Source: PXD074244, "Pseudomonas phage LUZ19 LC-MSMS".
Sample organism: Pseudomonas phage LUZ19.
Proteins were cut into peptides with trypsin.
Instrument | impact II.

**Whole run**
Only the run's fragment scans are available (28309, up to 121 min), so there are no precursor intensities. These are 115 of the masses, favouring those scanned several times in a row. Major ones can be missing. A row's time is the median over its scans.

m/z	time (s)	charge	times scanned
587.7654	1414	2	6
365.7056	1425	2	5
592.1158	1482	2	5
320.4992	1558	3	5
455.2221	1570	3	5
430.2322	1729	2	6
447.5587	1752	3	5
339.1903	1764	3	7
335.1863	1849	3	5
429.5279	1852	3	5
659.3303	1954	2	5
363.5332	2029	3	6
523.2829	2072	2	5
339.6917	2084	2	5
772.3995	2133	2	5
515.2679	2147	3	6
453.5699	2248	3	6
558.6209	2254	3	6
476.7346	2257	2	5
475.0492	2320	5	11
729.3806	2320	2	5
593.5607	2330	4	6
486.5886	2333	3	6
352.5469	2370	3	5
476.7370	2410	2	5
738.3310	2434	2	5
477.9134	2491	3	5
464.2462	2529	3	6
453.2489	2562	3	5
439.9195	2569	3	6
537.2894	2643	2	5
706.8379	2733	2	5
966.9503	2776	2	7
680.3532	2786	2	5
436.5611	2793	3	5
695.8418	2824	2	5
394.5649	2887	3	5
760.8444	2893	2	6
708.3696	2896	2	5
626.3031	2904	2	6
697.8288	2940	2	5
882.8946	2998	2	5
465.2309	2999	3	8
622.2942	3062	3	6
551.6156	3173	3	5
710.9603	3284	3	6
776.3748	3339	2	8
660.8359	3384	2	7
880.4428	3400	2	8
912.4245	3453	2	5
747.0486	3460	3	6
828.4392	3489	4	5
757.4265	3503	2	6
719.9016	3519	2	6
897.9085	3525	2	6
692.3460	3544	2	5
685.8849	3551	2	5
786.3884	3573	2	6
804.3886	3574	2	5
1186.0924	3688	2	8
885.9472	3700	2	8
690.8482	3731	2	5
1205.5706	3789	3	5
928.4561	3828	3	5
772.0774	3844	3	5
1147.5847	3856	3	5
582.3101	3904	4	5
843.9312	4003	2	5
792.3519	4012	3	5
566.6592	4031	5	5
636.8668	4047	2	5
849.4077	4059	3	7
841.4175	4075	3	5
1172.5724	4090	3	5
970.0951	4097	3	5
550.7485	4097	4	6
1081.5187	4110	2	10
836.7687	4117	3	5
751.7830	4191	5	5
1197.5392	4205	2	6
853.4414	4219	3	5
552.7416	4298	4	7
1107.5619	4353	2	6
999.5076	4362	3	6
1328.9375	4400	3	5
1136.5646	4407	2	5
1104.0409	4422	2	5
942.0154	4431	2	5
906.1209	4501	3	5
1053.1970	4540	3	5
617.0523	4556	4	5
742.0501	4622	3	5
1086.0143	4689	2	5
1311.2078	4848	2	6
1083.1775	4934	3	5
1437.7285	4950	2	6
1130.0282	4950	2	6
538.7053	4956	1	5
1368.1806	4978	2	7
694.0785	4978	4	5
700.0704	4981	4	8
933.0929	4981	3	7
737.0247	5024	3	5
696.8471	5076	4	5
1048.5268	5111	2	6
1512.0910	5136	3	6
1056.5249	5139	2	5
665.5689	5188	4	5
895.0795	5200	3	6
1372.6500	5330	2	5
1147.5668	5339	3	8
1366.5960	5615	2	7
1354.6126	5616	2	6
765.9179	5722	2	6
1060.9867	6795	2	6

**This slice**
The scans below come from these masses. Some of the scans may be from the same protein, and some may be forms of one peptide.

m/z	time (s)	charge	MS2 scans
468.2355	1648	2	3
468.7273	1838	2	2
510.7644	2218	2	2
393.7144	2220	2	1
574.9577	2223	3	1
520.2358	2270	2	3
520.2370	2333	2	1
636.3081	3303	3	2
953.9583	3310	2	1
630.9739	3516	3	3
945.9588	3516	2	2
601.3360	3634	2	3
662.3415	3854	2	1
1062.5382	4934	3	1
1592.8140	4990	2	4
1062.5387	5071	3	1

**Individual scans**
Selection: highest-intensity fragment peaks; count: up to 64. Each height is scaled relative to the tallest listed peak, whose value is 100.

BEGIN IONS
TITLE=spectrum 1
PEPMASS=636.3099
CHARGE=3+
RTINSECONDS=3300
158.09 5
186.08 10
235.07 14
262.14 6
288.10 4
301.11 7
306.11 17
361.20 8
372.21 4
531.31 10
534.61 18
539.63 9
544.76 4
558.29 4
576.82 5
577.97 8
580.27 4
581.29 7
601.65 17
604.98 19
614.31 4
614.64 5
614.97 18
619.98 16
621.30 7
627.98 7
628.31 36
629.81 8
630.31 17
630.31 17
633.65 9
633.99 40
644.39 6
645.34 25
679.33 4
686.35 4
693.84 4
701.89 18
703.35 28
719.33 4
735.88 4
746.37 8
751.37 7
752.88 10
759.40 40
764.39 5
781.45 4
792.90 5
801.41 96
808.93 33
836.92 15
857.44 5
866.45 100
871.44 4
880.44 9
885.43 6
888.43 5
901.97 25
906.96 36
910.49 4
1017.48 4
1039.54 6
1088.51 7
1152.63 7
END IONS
Interpretation: M[Oxidation]SAPVFGLAEHSNEVFR
Posterior probability: 99%
Labelled peaks: 235.07 [b2]; 288.10 [b3-H2O]; 306.11 [b3]; 534.61 [y14 3+]; 544.76 [y9 2+]; 558.29 [y15 3+]; 614.97 [p-CH4SO 3+]; 621.30 [y11-NH3 2+]; 629.81 [y11 2+]; 630.31 [p-H2O 3+]; 703.35 [y12 2+]; 751.37 [y6]; 752.88 [y13 2+]; 792.90 [y14-NH3 2+]; 801.41 [y14 2+]; 836.92 [y15 2+]; 871.44 [y16-H2O 2+]; 880.44 [y16 2+]; 888.43 [y7]; 1017.48 [y8]; 1088.51 [y9]

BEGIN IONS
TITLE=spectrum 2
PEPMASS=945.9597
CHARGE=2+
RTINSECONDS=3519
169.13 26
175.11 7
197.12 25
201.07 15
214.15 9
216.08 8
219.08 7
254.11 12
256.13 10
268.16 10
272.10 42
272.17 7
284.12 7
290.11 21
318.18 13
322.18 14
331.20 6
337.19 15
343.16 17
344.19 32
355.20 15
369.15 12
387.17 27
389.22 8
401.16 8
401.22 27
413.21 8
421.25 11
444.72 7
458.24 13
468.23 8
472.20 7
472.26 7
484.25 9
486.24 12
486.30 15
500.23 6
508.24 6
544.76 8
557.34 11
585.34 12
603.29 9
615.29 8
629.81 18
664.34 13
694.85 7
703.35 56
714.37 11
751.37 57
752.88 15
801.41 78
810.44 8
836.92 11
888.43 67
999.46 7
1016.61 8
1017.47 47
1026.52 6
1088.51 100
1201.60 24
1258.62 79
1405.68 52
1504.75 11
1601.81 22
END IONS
Relative to scan 1, the neutral mass is about 16.00 Da lighter. Recurring here: scan 1's y8, y9, y9 2+, y11 2+, y12 2+, y13 2+, y14 2+ and y15 2+. Moved by the same mass: that scan's b3 to 290.11.
Interpretation: MSAPVFGLAEHSNEVFR
Posterior probability: 99%
Labelled peaks: 201.07 [b2-H2O]; 219.08 [b2]; 272.10 [b3-H2O]; 290.11 [b3]; 318.18 [int FGL]; 322.18 [y2]; 343.16 [int NEV]; 344.19 [int PVF]; 355.20 [int SAPV]; 369.15 [b4-H2O]; 387.17 [b4]; 389.22 [int FGLA]; 401.22 [int PVFG]; 421.25 [y3]; 458.24 [a5]; 468.23 [b5-H2O]; 486.24 [b5]; 500.23 [y8-H2O 2+]; 544.76 [y9 2+]; 585.34 [int PVFGLA]; 615.29 [b6-H2O]; 629.81 [y11 2+]; 664.34 [y5]; 703.35 [y12 2+]; 751.37 [y6]; 752.88 [y13 2+]; 801.41 [y14 2+]; 836.92 [y15 2+]; 888.43 [y7]; 999.46 [y8-H2O]; 1017.47 [y8]; 1088.51 [y9]; 1201.60 [y10]; 1258.62 [y11]; 1405.68 [y12]; 1504.75 [y13]; 1601.81 [y14]

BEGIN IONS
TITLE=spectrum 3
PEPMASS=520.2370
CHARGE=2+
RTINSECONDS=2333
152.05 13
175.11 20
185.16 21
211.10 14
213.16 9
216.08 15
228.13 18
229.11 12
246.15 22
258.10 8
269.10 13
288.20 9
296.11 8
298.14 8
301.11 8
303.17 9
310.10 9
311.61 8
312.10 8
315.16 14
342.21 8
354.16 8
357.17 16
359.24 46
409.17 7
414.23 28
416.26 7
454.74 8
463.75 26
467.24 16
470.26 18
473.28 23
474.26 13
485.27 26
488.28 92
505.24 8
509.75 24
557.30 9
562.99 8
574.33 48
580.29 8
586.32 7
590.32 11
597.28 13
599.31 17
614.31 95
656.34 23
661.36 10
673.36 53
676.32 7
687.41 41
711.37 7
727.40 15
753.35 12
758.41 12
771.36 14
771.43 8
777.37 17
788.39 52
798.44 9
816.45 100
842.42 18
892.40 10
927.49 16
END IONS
Interpretation: FDTSDEGIR
Posterior probability: 85%
Labelled peaks: 288.20 [y2]; 474.26 [y4]; 676.32 [y6]; 777.37 [y7]; 892.40 [y8]

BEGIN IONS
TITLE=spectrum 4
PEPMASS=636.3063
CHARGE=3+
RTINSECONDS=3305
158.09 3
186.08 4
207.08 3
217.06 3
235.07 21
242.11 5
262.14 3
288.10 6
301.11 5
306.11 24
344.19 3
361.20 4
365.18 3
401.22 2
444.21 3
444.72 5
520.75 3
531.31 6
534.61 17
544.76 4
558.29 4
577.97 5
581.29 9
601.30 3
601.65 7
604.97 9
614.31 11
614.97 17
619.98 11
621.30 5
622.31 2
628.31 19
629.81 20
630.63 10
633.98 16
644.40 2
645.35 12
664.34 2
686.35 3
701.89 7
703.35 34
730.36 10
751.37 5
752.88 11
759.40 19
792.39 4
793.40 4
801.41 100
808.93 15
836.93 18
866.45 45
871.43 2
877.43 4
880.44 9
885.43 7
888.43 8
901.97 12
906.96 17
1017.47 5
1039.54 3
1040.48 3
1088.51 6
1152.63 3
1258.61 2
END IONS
Same precursor as scan 1 and at about the same time. The peaks in common include that scan's y11 2+, y12 2+, y13 2+, y14 2+, y14 3+, y15 2+, y15 3+ and y16 2+.
Interpretation: M[Oxidation]SAPVFGLAEHSNEVFR
Posterior probability: 99%
Labelled peaks: 207.08 [a2]; 235.07 [b2]; 288.10 [b3-H2O]; 306.11 [b3]; 401.22 [int PVFG]; 444.72 [y7 2+]; 534.61 [y14 3+]; 544.76 [y9 2+]; 558.29 [y15 3+]; 601.30 [y10 2+]; 614.97 [p-CH4SO 3+]; 621.30 [y11-NH3 2+]; 629.81 [y11 2+]; 630.63 [p-NH3 3+]; 664.34 [y5]; 703.35 [y12 2+]; 751.37 [y6]; 752.88 [y13 2+]; 792.39 [y14-H2O 2+]; 801.41 [y14 2+]; 836.93 [y15 2+]; 871.43 [y16-H2O 2+]; 880.44 [y16 2+]; 888.43 [y7]; 1017.47 [y8]; 1088.51 [y9]; 1258.61 [y11]

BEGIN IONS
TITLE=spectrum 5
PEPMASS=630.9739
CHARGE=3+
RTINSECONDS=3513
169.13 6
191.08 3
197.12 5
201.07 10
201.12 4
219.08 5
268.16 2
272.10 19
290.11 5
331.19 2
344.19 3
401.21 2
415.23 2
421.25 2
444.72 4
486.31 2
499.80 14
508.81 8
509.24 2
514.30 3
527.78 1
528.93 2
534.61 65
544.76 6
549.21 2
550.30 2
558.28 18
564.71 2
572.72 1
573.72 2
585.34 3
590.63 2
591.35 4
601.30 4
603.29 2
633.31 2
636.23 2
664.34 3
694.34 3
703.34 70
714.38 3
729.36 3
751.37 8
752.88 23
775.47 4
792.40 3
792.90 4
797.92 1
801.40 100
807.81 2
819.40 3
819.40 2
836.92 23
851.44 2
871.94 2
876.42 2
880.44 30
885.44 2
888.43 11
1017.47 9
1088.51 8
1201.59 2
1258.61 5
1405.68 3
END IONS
Same neutral mass as scan 2, at another charge and at about the same time. Shared peaks include scan 2's y9 2+, y10, y11, y12, y12 2+, y13 2+, y14 2+ and y15 2+.
Interpretation: MSAPVFGLAEHSNEVFR
Posterior probability: 99%
Labelled peaks: 219.08 [b2]; 268.16 [int APV]; 272.10 [b3-H2O]; 290.11 [b3]; 415.23 [int APVF]; 421.25 [y3]; 444.72 [y7 2+]; 509.24 [y8 2+]; 514.30 [int PVFGL]; 534.61 [y14 3+]; 544.76 [y9 2+]; 550.30 [y4]; 558.28 [y15 3+]; 585.34 [int PVFGLA]; 601.30 [y10 2+]; 633.31 [b6]; 664.34 [y5]; 694.34 [y12-H2O 2+]; 703.34 [y12 2+]; 751.37 [y6]; 752.88 [y13 2+]; 792.40 [y14-H2O 2+]; 792.90 [y14-NH3 2+]; 801.40 [y14 2+]; 836.92 [y15 2+]; 880.44 [y16 2+]; 888.43 [y7]; 1017.47 [y8]; 1088.51 [y9]; 1201.59 [y10]; 1258.61 [y11]; 1405.68 [y12]

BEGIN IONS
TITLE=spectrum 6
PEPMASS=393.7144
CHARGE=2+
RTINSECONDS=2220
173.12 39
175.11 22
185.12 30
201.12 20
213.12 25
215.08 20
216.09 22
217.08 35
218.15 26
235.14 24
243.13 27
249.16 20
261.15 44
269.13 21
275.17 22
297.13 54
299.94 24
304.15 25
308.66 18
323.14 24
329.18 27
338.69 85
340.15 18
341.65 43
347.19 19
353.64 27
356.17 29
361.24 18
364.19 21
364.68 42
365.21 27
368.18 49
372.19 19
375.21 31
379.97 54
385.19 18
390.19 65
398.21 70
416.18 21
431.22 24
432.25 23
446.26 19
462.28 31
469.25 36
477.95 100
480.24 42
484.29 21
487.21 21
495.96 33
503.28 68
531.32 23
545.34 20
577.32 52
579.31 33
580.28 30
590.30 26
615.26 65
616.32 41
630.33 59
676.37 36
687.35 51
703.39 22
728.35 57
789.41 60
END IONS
Interpretation: VAFAHNK
Posterior probability: 85%
Labelled peaks: 261.15 [y2]; 308.66 [y5 2+]; 398.21 [y3]; 469.25 [y4]; 616.32 [y5]; 687.35 [y6]

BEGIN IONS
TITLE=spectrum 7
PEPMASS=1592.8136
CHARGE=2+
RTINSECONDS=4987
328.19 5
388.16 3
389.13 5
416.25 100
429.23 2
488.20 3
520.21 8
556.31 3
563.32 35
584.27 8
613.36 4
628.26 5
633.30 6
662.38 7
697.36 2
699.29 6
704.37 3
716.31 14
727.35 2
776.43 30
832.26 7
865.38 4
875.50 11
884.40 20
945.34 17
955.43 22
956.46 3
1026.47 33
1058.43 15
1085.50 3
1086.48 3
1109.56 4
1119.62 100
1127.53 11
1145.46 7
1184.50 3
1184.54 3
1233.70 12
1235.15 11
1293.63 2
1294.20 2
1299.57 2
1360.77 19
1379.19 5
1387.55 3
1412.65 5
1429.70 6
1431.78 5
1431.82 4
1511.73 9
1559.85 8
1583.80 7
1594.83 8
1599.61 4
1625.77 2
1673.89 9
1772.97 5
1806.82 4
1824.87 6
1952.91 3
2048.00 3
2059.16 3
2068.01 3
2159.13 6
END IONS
Interpretation: DLVTGDDPAAATGDIVNGAAGALPFVNVFPATK
Posterior probability: 99%
Labelled peaks: 328.19 [b3]; 416.25 [y4]; 429.23 [b4]; 563.32 [y5]; 662.38 [y6]; 704.37 [int PFVNVF]; 716.31 [b7]; 776.43 [y7]; 875.50 [y8]; 884.40 [b9]; 955.43 [b10]; 1026.47 [b11]; 1119.62 [y10]; 1127.53 [b12]; 1184.54 [b13]; 1235.15 [y26 2+]; 1299.57 [b14]; 1360.77 [y13]; 1412.65 [b15]; 1431.78 [y14]; 1511.73 [b16]; 1559.85 [y16]; 1583.80 [p-H2O 2+]; 1625.77 [b17]; 1673.89 [y17]; 1772.97 [y18]; 1806.82 [b20-H2O]; 1824.87 [b20]; 1952.91 [b22]; 2048.00 [b23-H2O]; 2159.13 [y22]

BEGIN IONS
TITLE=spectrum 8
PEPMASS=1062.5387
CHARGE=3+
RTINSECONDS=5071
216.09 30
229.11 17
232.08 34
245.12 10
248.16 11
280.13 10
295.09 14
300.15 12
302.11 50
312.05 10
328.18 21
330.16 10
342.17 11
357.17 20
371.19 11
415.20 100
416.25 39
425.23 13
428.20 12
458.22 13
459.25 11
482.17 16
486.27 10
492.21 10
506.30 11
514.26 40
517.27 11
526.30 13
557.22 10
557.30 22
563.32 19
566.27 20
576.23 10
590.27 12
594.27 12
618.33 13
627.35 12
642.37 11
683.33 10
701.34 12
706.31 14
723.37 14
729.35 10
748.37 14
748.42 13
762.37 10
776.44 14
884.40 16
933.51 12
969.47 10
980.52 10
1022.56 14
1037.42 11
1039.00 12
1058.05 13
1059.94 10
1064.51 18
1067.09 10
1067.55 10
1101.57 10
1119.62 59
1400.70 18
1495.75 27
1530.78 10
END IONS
Against scan 7, the neutral mass is about 0.98 Da heavier. Shared peaks include scan 7's b3, b9, y4, y5, y7 and y10.
Interpretation: DLVTGDDPAAATGDIVN[Deamidated]GAAGALPFVNVFPATK
Posterior probability: 50%
Other contenders: DLVTGDDPAAATGDIVNGAAGALPFVNVFPATK as its M+1 isotope, 40%
Deamidation and a 13C precursor both add about 1 Da.
Labelled peaks (best match): 248.16 [y2]; 328.18 [b3]; 416.25 [y4]; 563.32 [y5]; 776.44 [y7]; 884.40 [b9]; 1022.56 [y9]; 1119.62 [y10]

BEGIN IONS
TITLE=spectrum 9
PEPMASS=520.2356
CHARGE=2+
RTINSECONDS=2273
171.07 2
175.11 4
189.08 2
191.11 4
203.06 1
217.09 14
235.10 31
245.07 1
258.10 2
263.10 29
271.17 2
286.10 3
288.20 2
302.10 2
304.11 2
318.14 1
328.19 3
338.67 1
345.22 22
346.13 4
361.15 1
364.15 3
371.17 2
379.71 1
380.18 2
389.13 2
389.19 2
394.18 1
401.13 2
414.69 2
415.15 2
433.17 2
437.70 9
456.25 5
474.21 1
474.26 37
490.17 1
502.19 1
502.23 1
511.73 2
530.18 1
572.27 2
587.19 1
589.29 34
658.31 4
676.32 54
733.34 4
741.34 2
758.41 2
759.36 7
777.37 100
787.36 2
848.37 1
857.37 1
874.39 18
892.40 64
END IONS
The same precursor as scan 3. Shared peaks include that scan's y2, y4, y6, y7 and y8.
Interpretation: FDTSDEGIR
Posterior probability: 99%
Labelled peaks: 203.06 [int SD]; 235.10 [a2]; 245.07 [int DE]; 263.10 [b2]; 271.17 [y2-NH3]; 288.20 [y2]; 302.10 [int DEG]; 304.11 [int DTS]; 328.19 [y3-NH3]; 338.67 [y6 2+]; 345.22 [y3]; 346.13 [b3-H2O]; 364.15 [b3]; 380.18 [y7-H2O 2+]; 389.13 [int SDEG]; 389.19 [y7 2+]; 433.17 [b4-H2O]; 437.70 [y8-H2O 2+]; 456.25 [y4-H2O]; 474.26 [y4]; 511.73 [p-NH3 2+]; 572.27 [y5-NH3]; 589.29 [y5]; 658.31 [y6-H2O]; 676.32 [y6]; 759.36 [y7-H2O]; 777.37 [y7]; 874.39 [y8-H2O]; 892.40 [y8]

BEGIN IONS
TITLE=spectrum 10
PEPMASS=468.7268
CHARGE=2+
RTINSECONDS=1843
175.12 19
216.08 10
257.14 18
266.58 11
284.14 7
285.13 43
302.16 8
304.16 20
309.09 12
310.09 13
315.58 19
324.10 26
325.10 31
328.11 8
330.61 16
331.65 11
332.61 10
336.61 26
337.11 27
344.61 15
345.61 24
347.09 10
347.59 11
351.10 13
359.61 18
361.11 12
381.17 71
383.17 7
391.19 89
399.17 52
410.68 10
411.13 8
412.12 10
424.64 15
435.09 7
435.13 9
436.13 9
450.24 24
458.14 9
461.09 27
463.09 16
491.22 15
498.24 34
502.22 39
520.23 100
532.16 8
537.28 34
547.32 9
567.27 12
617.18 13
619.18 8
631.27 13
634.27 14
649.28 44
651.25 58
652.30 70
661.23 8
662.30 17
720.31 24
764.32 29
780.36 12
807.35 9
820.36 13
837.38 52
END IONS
Interpretation: VGQN[Deamidated]SGFAR
Posterior probability: 90%
Labelled peaks: 410.68 [y8-NH3 2+]; 450.24 [y4]; 537.28 [y5]; 652.30 [y6]; 780.36 [y7]; 820.36 [y8-NH3]; 837.38 [y8]

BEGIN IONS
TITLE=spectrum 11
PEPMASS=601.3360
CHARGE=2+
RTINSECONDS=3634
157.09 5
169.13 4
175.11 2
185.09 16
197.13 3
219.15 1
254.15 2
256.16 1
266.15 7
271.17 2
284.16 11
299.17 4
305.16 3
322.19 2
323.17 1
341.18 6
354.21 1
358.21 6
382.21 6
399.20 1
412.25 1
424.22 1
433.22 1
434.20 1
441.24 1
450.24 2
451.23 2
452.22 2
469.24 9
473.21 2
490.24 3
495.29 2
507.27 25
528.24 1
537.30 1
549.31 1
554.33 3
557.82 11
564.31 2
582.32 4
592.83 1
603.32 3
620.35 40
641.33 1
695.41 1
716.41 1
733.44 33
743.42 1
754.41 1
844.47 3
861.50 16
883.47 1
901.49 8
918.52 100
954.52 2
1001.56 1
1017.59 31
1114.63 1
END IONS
Interpretation: SPVGQILGQFR
Posterior probability: 99%
Labelled peaks: 254.15 [int PVG]; 256.16 [a3]; 266.15 [b3-H2O]; 284.16 [b3]; 299.17 [int GQI]; 305.16 [y2-NH3]; 322.19 [y2]; 323.17 [b4-H2O]; 341.18 [b4]; 382.21 [int PVGQ]; 412.25 [int GQIL]; 433.22 [y3-NH3]; 441.24 [a5]; 450.24 [y3]; 451.23 [b5-H2O]; 452.22 [b5-NH3]; 469.24 [b5]; 490.24 [y4-NH3]; 495.29 [int PVGQI]; 507.27 [y4]; 549.31 [y10-NH3 2+]; 554.33 [a6]; 557.82 [y10 2+]; 564.31 [b6-H2O]; 582.32 [b6]; 592.83 [p-NH3 2+]; 603.32 [y5-NH3]; 620.35 [y5]; 695.41 [b7]; 716.41 [y6-NH3]; 733.44 [y6]; 844.47 [y7-NH3]; 861.50 [y7]; 901.49 [y8-NH3]; 918.52 [y8]; 1017.59 [y9]; 1114.63 [y10]

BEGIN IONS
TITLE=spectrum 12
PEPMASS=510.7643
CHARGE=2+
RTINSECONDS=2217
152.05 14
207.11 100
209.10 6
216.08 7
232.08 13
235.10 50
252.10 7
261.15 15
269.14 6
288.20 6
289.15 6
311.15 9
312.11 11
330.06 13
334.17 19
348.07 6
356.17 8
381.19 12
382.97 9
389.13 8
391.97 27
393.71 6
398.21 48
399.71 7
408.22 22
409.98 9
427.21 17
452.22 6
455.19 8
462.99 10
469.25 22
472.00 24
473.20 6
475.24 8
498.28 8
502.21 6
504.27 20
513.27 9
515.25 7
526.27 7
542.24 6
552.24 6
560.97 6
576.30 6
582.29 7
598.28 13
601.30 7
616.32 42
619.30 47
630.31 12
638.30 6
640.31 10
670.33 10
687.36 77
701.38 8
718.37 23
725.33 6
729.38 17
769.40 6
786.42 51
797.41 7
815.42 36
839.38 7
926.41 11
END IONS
Against scan 6, this peptide measures about 234.10 Da heavier. Shared peaks include that scan's y2, y3, y4, y5 and y6.
Interpretation: SFVAFAHNK
Posterior probability: 99%
Labelled peaks: 207.11 [a2]; 235.10 [b2]; 252.10 [int HN]; 261.15 [y2]; 334.17 [b3]; 381.19 [y3-NH3]; 393.71 [y7 2+]; 398.21 [y3]; 427.21 [int AFAH]; 452.22 [y4-NH3]; 469.25 [y4]; 616.32 [y5]; 670.33 [y6-NH3]; 687.36 [y6]; 769.40 [y7-NH3]; 786.42 [y7]

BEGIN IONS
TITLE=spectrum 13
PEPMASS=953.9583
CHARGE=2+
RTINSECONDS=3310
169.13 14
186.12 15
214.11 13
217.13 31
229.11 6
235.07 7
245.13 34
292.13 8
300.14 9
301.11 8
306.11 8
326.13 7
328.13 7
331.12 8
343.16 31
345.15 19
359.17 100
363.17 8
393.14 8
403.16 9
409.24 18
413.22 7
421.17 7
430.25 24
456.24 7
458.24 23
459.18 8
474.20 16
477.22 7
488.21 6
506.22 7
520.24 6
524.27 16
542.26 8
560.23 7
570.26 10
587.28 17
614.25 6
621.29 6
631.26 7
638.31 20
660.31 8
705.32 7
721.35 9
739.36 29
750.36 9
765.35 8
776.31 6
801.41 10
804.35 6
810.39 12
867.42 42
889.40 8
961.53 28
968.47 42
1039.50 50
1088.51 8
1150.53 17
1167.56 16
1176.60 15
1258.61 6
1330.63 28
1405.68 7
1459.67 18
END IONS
The same neutral mass as scan 4, in a different charge state and at about the same time. Shared peaks include scan 4's b2, b3, y9, y11 and y14 2+.
Interpretation: M[Oxidation]SAPVFGLAEHSNEVFR
Posterior probability: 90%
Labelled peaks: 235.07 [b2]; 306.11 [b3]; 403.16 [b4]; 621.29 [y11-NH3 2+]; 801.41 [y14 2+]; 1088.51 [y9]; 1258.61 [y11]; 1405.68 [y12]

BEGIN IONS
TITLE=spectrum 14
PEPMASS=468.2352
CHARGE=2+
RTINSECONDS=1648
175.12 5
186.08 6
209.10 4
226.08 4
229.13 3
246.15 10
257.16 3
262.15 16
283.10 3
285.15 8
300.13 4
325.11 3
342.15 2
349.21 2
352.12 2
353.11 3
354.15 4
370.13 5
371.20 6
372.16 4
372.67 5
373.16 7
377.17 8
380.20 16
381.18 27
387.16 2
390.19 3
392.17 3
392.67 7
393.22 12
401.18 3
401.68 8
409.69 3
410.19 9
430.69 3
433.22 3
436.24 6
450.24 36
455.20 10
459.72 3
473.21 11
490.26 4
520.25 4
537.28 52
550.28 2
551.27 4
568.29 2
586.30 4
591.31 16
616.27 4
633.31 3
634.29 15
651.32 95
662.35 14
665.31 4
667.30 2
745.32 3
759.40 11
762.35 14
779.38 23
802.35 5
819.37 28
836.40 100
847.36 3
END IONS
Against scan 10, the neutral mass is about 0.98 Da lighter. Recurring here: scan 10's y4 and y5. Shifted by that mass: that scan's y6 to 651.32, y7 to 779.38, y8 to 836.40.
Interpretation: VGQNSGFAR
Posterior probability: 99%
Labelled peaks: 175.12 [y1]; 229.13 [y2-NH3]; 246.15 [y2]; 257.16 [a3]; 285.15 [b3]; 300.13 [int GQN]; 381.18 [b4-H2O]; 387.16 [int GQNS]; 390.19 [y7 2+]; 393.22 [y3]; 410.19 [y8-NH3 2+]; 433.22 [y4-NH3]; 450.24 [y4]; 459.72 [p-NH3 2+]; 520.25 [y5-NH3]; 537.28 [y5]; 633.31 [y6-H2O]; 634.29 [y6-NH3]; 651.32 [y6]; 762.35 [y7-NH3]; 779.38 [y7]; 819.37 [y8-NH3]; 836.40 [y8]

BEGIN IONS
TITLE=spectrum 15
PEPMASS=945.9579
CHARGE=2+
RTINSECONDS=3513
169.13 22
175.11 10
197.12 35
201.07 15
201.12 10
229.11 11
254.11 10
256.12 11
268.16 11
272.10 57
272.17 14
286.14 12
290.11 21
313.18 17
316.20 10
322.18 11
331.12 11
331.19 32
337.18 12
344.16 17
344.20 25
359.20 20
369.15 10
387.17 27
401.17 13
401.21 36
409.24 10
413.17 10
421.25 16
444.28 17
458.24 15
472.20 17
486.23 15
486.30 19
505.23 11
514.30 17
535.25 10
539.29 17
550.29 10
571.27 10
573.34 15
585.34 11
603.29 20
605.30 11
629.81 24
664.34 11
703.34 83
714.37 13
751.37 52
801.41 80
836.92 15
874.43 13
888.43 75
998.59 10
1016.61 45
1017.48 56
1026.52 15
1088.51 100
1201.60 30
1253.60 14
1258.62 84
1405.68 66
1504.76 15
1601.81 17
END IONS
The same neutral mass as scan 5, in a different charge state and at about the same time. Recurring here: scan 5's y8, y9, y10, y11, y12, y12 2+, y14 2+ and y15 2+.
Interpretation: MSAPVFGLAEHSNEVFR
Posterior probability: 99%
Labelled peaks: 201.07 [b2-H2O]; 272.10 [b3-H2O]; 290.11 [b3]; 322.18 [y2]; 344.20 [int PVF]; 369.15 [b4-H2O]; 387.17 [b4]; 401.21 [int PVFG]; 421.25 [y3]; 458.24 [a5]; 486.23 [b5]; 514.30 [int PVFGL]; 550.29 [y4]; 585.34 [int PVFGLA]; 629.81 [y11 2+]; 664.34 [y5]; 703.34 [y12 2+]; 751.37 [y6]; 801.41 [y14 2+]; 836.92 [y15 2+]; 874.43 [b9]; 888.43 [y7]; 1017.48 [y8]; 1088.51 [y9]; 1201.60 [y10]; 1258.62 [y11]; 1405.68 [y12]; 1504.76 [y13]; 1601.81 [y14]

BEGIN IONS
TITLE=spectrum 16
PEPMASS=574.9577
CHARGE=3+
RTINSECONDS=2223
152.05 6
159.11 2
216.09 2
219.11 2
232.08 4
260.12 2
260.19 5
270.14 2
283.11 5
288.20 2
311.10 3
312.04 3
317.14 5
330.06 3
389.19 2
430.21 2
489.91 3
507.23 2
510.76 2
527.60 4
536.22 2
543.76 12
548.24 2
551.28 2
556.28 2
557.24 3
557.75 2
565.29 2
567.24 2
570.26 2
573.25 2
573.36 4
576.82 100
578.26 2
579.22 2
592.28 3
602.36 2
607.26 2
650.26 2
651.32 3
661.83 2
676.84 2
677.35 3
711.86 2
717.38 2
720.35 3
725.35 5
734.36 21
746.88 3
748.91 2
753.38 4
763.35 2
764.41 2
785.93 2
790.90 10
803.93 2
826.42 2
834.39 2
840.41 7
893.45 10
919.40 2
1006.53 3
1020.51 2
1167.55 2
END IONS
Interpretation: AAIN[Deamidated]GKFDTSDEGIRK
Posterior probability: 99%
Labelled peaks: 489.91 [y13 3+]; 510.76 [y9 2+]; 527.60 [y14 3+]; 551.28 [y15 3+]; 602.36 [y5]; 676.84 [y12 2+]; 677.35 [y12 2+ isotope]; 717.38 [y6]; 725.35 [y13-H2O 2+]; 734.36 [y13 2+]; 790.90 [y14 2+]; 826.42 [y15 2+]; 1020.51 [y9]; 1167.55 [y10]

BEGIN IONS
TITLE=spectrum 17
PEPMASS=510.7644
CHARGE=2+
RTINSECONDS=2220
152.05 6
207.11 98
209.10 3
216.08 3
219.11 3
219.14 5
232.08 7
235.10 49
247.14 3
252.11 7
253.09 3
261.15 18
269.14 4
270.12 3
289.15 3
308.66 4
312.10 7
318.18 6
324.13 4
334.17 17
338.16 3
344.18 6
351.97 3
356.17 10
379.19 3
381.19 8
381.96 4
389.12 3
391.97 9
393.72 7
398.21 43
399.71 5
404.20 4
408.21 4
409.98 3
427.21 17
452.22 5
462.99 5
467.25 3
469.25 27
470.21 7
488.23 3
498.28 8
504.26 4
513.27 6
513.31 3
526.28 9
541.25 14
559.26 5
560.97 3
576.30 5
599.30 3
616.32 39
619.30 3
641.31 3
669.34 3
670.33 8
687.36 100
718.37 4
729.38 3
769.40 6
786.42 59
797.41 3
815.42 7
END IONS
The same precursor as scan 12 and at about the same time. Recurring here: scan 12's b3, y2, y3, y4, y5, y6, y7 and y7 2+.
Interpretation: SFVAFAHNK
Posterior probability: 99%
Labelled peaks: 207.11 [a2]; 219.11 [int AF]; 235.10 [b2]; 252.11 [int HN]; 261.15 [y2]; 308.66 [y5 2+]; 318.18 [int FVA]; 334.17 [b3]; 344.18 [y6 2+]; 356.17 [int FAH]; 381.19 [y3-NH3]; 393.72 [y7 2+]; 398.21 [y3]; 427.21 [int AFAH]; 452.22 [y4-NH3]; 467.25 [y8 2+]; 469.25 [y4]; 470.21 [int FAHN]; 599.30 [y5-NH3]; 616.32 [y5]; 670.33 [y6-NH3]; 687.36 [y6]; 769.40 [y7-NH3]; 786.42 [y7]

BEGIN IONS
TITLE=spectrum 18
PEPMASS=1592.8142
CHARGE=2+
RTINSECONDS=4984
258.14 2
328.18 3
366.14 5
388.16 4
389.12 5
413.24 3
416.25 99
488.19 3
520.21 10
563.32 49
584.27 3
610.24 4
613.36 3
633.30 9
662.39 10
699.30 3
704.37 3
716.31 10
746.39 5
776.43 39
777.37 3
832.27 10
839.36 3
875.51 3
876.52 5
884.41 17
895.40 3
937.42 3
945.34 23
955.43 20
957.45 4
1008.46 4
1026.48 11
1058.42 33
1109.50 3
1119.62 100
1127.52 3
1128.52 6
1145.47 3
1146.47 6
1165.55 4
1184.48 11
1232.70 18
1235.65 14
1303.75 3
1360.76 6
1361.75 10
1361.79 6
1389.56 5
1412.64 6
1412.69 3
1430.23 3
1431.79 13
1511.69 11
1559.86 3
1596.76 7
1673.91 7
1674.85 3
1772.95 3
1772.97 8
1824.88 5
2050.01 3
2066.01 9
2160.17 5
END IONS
Same precursor as scan 7 and at about the same time. Recurring here: scan 7's y7, y8, y10, y13, y14, y16, y17 and y18.
Interpretation: DLVTGDDPAAATGDIVNGAAGALPFVNVFPATK
Posterior probability: 99%
Labelled peaks: 328.18 [b3]; 416.25 [y4]; 563.32 [y5]; 662.39 [y6]; 716.31 [b7]; 776.43 [y7]; 875.51 [y8]; 884.41 [b9]; 937.42 [b10-H2O]; 955.43 [b10]; 1008.46 [b11-H2O]; 1026.48 [b11]; 1109.50 [b12-H2O]; 1119.62 [y10]; 1127.52 [b12]; 1232.70 [y11]; 1303.75 [y12]; 1360.76 [y13]; 1412.64 [b15]; 1431.79 [y14]; 1511.69 [b16]; 1559.86 [y16]; 1673.91 [y17]; 1772.97 [y18]; 1824.88 [b20]; 2066.01 [b23]

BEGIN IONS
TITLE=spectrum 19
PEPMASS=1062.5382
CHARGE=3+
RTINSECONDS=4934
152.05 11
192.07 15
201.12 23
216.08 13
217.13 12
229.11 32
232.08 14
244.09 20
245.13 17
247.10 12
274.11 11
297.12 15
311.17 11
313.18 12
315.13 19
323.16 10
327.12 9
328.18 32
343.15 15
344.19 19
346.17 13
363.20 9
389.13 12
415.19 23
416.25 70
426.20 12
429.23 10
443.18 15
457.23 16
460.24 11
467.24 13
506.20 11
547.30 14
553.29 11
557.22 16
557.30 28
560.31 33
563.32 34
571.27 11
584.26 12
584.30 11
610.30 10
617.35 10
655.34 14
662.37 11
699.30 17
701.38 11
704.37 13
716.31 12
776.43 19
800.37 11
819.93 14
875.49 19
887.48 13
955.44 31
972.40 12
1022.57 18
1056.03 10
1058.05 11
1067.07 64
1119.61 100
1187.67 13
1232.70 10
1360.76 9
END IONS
Relative to scan 18, this peptide measures about 0.98 Da heavier. The peaks in common include that scan's y4, y5, y6, y7, y8, y10, y11 and y13.
Interpretation: DLVTGDDPAAATGDIVN[Deamidated]GAAGALPFVNVFPATK
Posterior probability: 60%
Other contenders: DLVTGDDPAAATGDIVNGAAGALPFVNVFPATK as its M+1 isotope, 25%
Deamidation and a 13C precursor both add about 1 Da.
Labelled peaks (best match): 229.11 [b2]; 244.09 [int N[Deamidated]GA]; 313.18 [int VNV]; 315.13 [int N[Deamidated]GAA]; 328.18 [b3]; 344.19 [int PFV]; 389.13 [int TGDD]; 416.25 [y4]; 429.23 [b4]; 557.30 [int PFVNV]; 560.31 [y10 2+]; 563.32 [y5]; 662.37 [y6]; 704.37 [int PFVNVF]; 716.31 [b7]; 776.43 [y7]; 875.49 [y8]; 887.48 [y18 2+]; 955.44 [b10]; 1022.57 [y9]; 1119.61 [y10]; 1232.70 [y11]; 1360.76 [y13]

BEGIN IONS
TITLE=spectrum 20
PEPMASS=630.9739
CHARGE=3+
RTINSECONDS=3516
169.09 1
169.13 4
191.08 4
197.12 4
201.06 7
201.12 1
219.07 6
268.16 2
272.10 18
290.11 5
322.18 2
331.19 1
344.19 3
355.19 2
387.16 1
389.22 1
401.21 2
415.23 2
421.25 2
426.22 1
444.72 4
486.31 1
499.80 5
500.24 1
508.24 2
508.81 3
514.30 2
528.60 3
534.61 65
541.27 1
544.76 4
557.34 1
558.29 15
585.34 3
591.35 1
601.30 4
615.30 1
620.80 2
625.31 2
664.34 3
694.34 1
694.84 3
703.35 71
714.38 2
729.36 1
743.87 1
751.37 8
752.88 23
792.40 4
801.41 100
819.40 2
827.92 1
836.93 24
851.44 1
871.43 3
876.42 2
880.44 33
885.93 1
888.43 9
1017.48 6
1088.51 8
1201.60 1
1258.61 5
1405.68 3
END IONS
Same precursor as scan 5 and at about the same time. Shared peaks include scan 5's y12, y12 2+, y13 2+, y14 2+, y14 3+, y15 2+, y15 3+ and y16 2+.
Interpretation: MSAPVFGLAEHSNEVFR
Posterior probability: 99%
Labelled peaks: 290.11 [b3]; 322.18 [y2]; 344.19 [int PVF]; 387.16 [b4]; 389.22 [int FGLA]; 401.21 [int PVFG]; 415.23 [int APVF]; 421.25 [y3]; 444.72 [y7 2+]; 500.24 [y8-H2O 2+]; 514.30 [int PVFGL]; 534.61 [y14 3+]; 544.76 [y9 2+]; 558.29 [y15 3+]; 585.34 [int PVFGLA]; 601.30 [y10 2+]; 620.80 [y11-H2O 2+]; 625.31 [p-NH3 3+]; 664.34 [y5]; 694.34 [y12-H2O 2+]; 703.35 [y12 2+]; 743.87 [y13-H2O 2+]; 751.37 [y6]; 752.88 [y13 2+]; 792.40 [y14-H2O 2+]; 801.41 [y14 2+]; 827.92 [y15-H2O 2+]; 836.93 [y15 2+]; 871.43 [y16-H2O 2+]; 880.44 [y16 2+]; 888.43 [y7]; 1017.48 [y8]; 1088.51 [y9]; 1201.60 [y10]; 1258.61 [y11]; 1405.68 [y12]

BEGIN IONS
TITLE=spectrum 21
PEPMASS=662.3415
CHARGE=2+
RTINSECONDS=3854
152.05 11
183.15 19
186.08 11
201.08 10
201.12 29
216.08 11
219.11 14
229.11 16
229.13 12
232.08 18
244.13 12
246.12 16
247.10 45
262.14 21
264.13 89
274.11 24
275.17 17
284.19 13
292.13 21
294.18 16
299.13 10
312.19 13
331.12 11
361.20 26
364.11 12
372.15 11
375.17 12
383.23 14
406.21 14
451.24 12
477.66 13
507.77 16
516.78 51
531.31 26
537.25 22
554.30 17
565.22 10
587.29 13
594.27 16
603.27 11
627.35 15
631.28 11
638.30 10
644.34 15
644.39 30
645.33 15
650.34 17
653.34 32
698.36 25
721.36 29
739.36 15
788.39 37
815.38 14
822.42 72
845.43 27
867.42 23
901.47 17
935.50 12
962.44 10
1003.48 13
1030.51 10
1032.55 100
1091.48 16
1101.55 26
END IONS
Interpretation: QYPLTALMMGAK
Posterior probability: 99%
Labelled peaks: 201.12 [y2-NH3]; 264.13 [a2]; 274.11 [b2-H2O]; 275.17 [y3]; 292.13 [b2]; 294.18 [int PLT-H2O]; 312.19 [int PLT]; 372.15 [b3-NH3]; 383.23 [int PLTA]; 406.21 [y4]; 507.77 [y10-H2O 2+]; 516.78 [y10 2+]; 537.25 [y5]; 627.35 [int PLTALM]; 650.34 [y6]; 653.34 [p-H2O 2+]; 822.42 [y8]; 935.50 [y9]; 1032.55 [y10]

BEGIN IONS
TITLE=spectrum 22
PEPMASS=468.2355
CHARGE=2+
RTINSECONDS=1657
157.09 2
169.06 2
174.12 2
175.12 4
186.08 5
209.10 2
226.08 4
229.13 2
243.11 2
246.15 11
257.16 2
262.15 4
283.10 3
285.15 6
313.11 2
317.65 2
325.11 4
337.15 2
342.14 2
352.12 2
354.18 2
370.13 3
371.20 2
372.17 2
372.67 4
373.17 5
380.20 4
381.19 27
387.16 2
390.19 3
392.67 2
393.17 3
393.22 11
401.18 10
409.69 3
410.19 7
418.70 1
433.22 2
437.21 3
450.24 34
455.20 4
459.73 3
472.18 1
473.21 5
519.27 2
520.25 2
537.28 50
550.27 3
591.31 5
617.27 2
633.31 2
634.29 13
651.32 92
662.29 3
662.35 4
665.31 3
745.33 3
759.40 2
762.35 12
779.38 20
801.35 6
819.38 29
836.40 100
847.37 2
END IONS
Same precursor as scan 14 and at about the same time. The peaks in common include scan 14's y2, y3, y4, y5, y6, y7, y7 2+ and y8.
Interpretation: VGQNSGFAR
Posterior probability: 99%
Labelled peaks: 175.12 [y1]; 229.13 [y2-NH3]; 243.11 [int QN]; 246.15 [y2]; 257.16 [a3]; 285.15 [b3]; 317.65 [y6-NH3 2+]; 381.19 [b4-H2O]; 387.16 [int GQNS]; 390.19 [y7 2+]; 393.22 [y3]; 410.19 [y8-NH3 2+]; 418.70 [y8 2+]; 433.22 [y4-NH3]; 450.24 [y4]; 459.73 [p-NH3 2+]; 519.27 [y5-H2O]; 520.25 [y5-NH3]; 537.28 [y5]; 633.31 [y6-H2O]; 634.29 [y6-NH3]; 651.32 [y6]; 762.35 [y7-NH3]; 779.38 [y7]; 819.38 [y8-NH3]; 836.40 [y8]

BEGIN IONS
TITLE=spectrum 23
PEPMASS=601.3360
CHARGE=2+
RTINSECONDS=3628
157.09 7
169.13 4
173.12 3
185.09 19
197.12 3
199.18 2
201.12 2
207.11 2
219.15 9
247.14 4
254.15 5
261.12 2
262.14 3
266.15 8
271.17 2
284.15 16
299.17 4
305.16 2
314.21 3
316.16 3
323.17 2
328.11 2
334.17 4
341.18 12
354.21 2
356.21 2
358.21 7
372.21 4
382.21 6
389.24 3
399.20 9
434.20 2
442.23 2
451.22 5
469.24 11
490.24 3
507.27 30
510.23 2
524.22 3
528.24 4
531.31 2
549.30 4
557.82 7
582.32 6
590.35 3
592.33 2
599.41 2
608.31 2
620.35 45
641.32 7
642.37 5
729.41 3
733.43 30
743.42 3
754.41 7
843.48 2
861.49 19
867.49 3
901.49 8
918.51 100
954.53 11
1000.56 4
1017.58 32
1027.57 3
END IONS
The same precursor as scan 11 and at about the same time. The peaks in common include that scan's b6, y4, y5, y6, y7, y8, y9 and y10 2+.
Interpretation: SPVGQILGQFR
Posterior probability: 99%
Labelled peaks: 254.15 [int PVG]; 266.15 [b3-H2O]; 305.16 [y2-NH3]; 323.17 [b4-H2O]; 341.18 [b4]; 382.21 [int PVGQ]; 469.24 [b5]; 490.24 [y4-NH3]; 507.27 [y4]; 557.82 [y10 2+]; 582.32 [b6]; 592.33 [p-H2O 2+]; 620.35 [y5]; 733.43 [y6]; 861.49 [y7]; 901.49 [y8-NH3]; 918.51 [y8]; 1000.56 [y9-NH3]; 1017.58 [y9]

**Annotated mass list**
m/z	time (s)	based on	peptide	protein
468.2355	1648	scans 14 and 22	VGQNSGFAR	gp37
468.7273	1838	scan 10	VGQN[Deamidated]SGFAR	gp37
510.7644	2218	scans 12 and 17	SFVAFAHNK	gp37
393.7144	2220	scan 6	VAFAHNK	gp37
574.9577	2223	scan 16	AAIN[Deamidated]GKFDTSDEGIRK	gp37
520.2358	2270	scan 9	FDTSDEGIR	gp37
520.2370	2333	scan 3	FDTSDEGIR	gp37
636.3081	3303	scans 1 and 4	M[Oxidation]SAPVFGLAEHSNEVFR	gp37
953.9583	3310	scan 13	M[Oxidation]SAPVFGLAEHSNEVFR	gp37
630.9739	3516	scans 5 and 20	MSAPVFGLAEHSNEVFR	gp37
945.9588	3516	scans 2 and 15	MSAPVFGLAEHSNEVFR	gp37
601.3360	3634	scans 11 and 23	SPVGQILGQFR	gp37
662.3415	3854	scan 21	QYPLTALMMGAK	gp37
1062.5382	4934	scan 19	DLVTGDDPAAATGDIVN[Deamidated]GAAGALPFVNVFPATK (uncertain)	gp37
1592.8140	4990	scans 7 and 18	DLVTGDDPAAATGDIVNGAAGALPFVNVFPATK	gp37
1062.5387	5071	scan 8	DLVTGDDPAAATGDIVN[Deamidated]GAAGALPFVNVFPATK (uncertain)	gp37

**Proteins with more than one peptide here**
- Scans 1, 2, 3, 4, 5, 6, 7, 8, 9, 10, 11, 12, 13, 14, 15, 16, 17, 18, 19, 20, 21, 22 and 23: 9 peptides of Internal virion protein (gp37, A9J7C5). These scans cover residues 1172-1200, 1221-1248, 1276-1292 and 1296-1328 of its 1337 residues.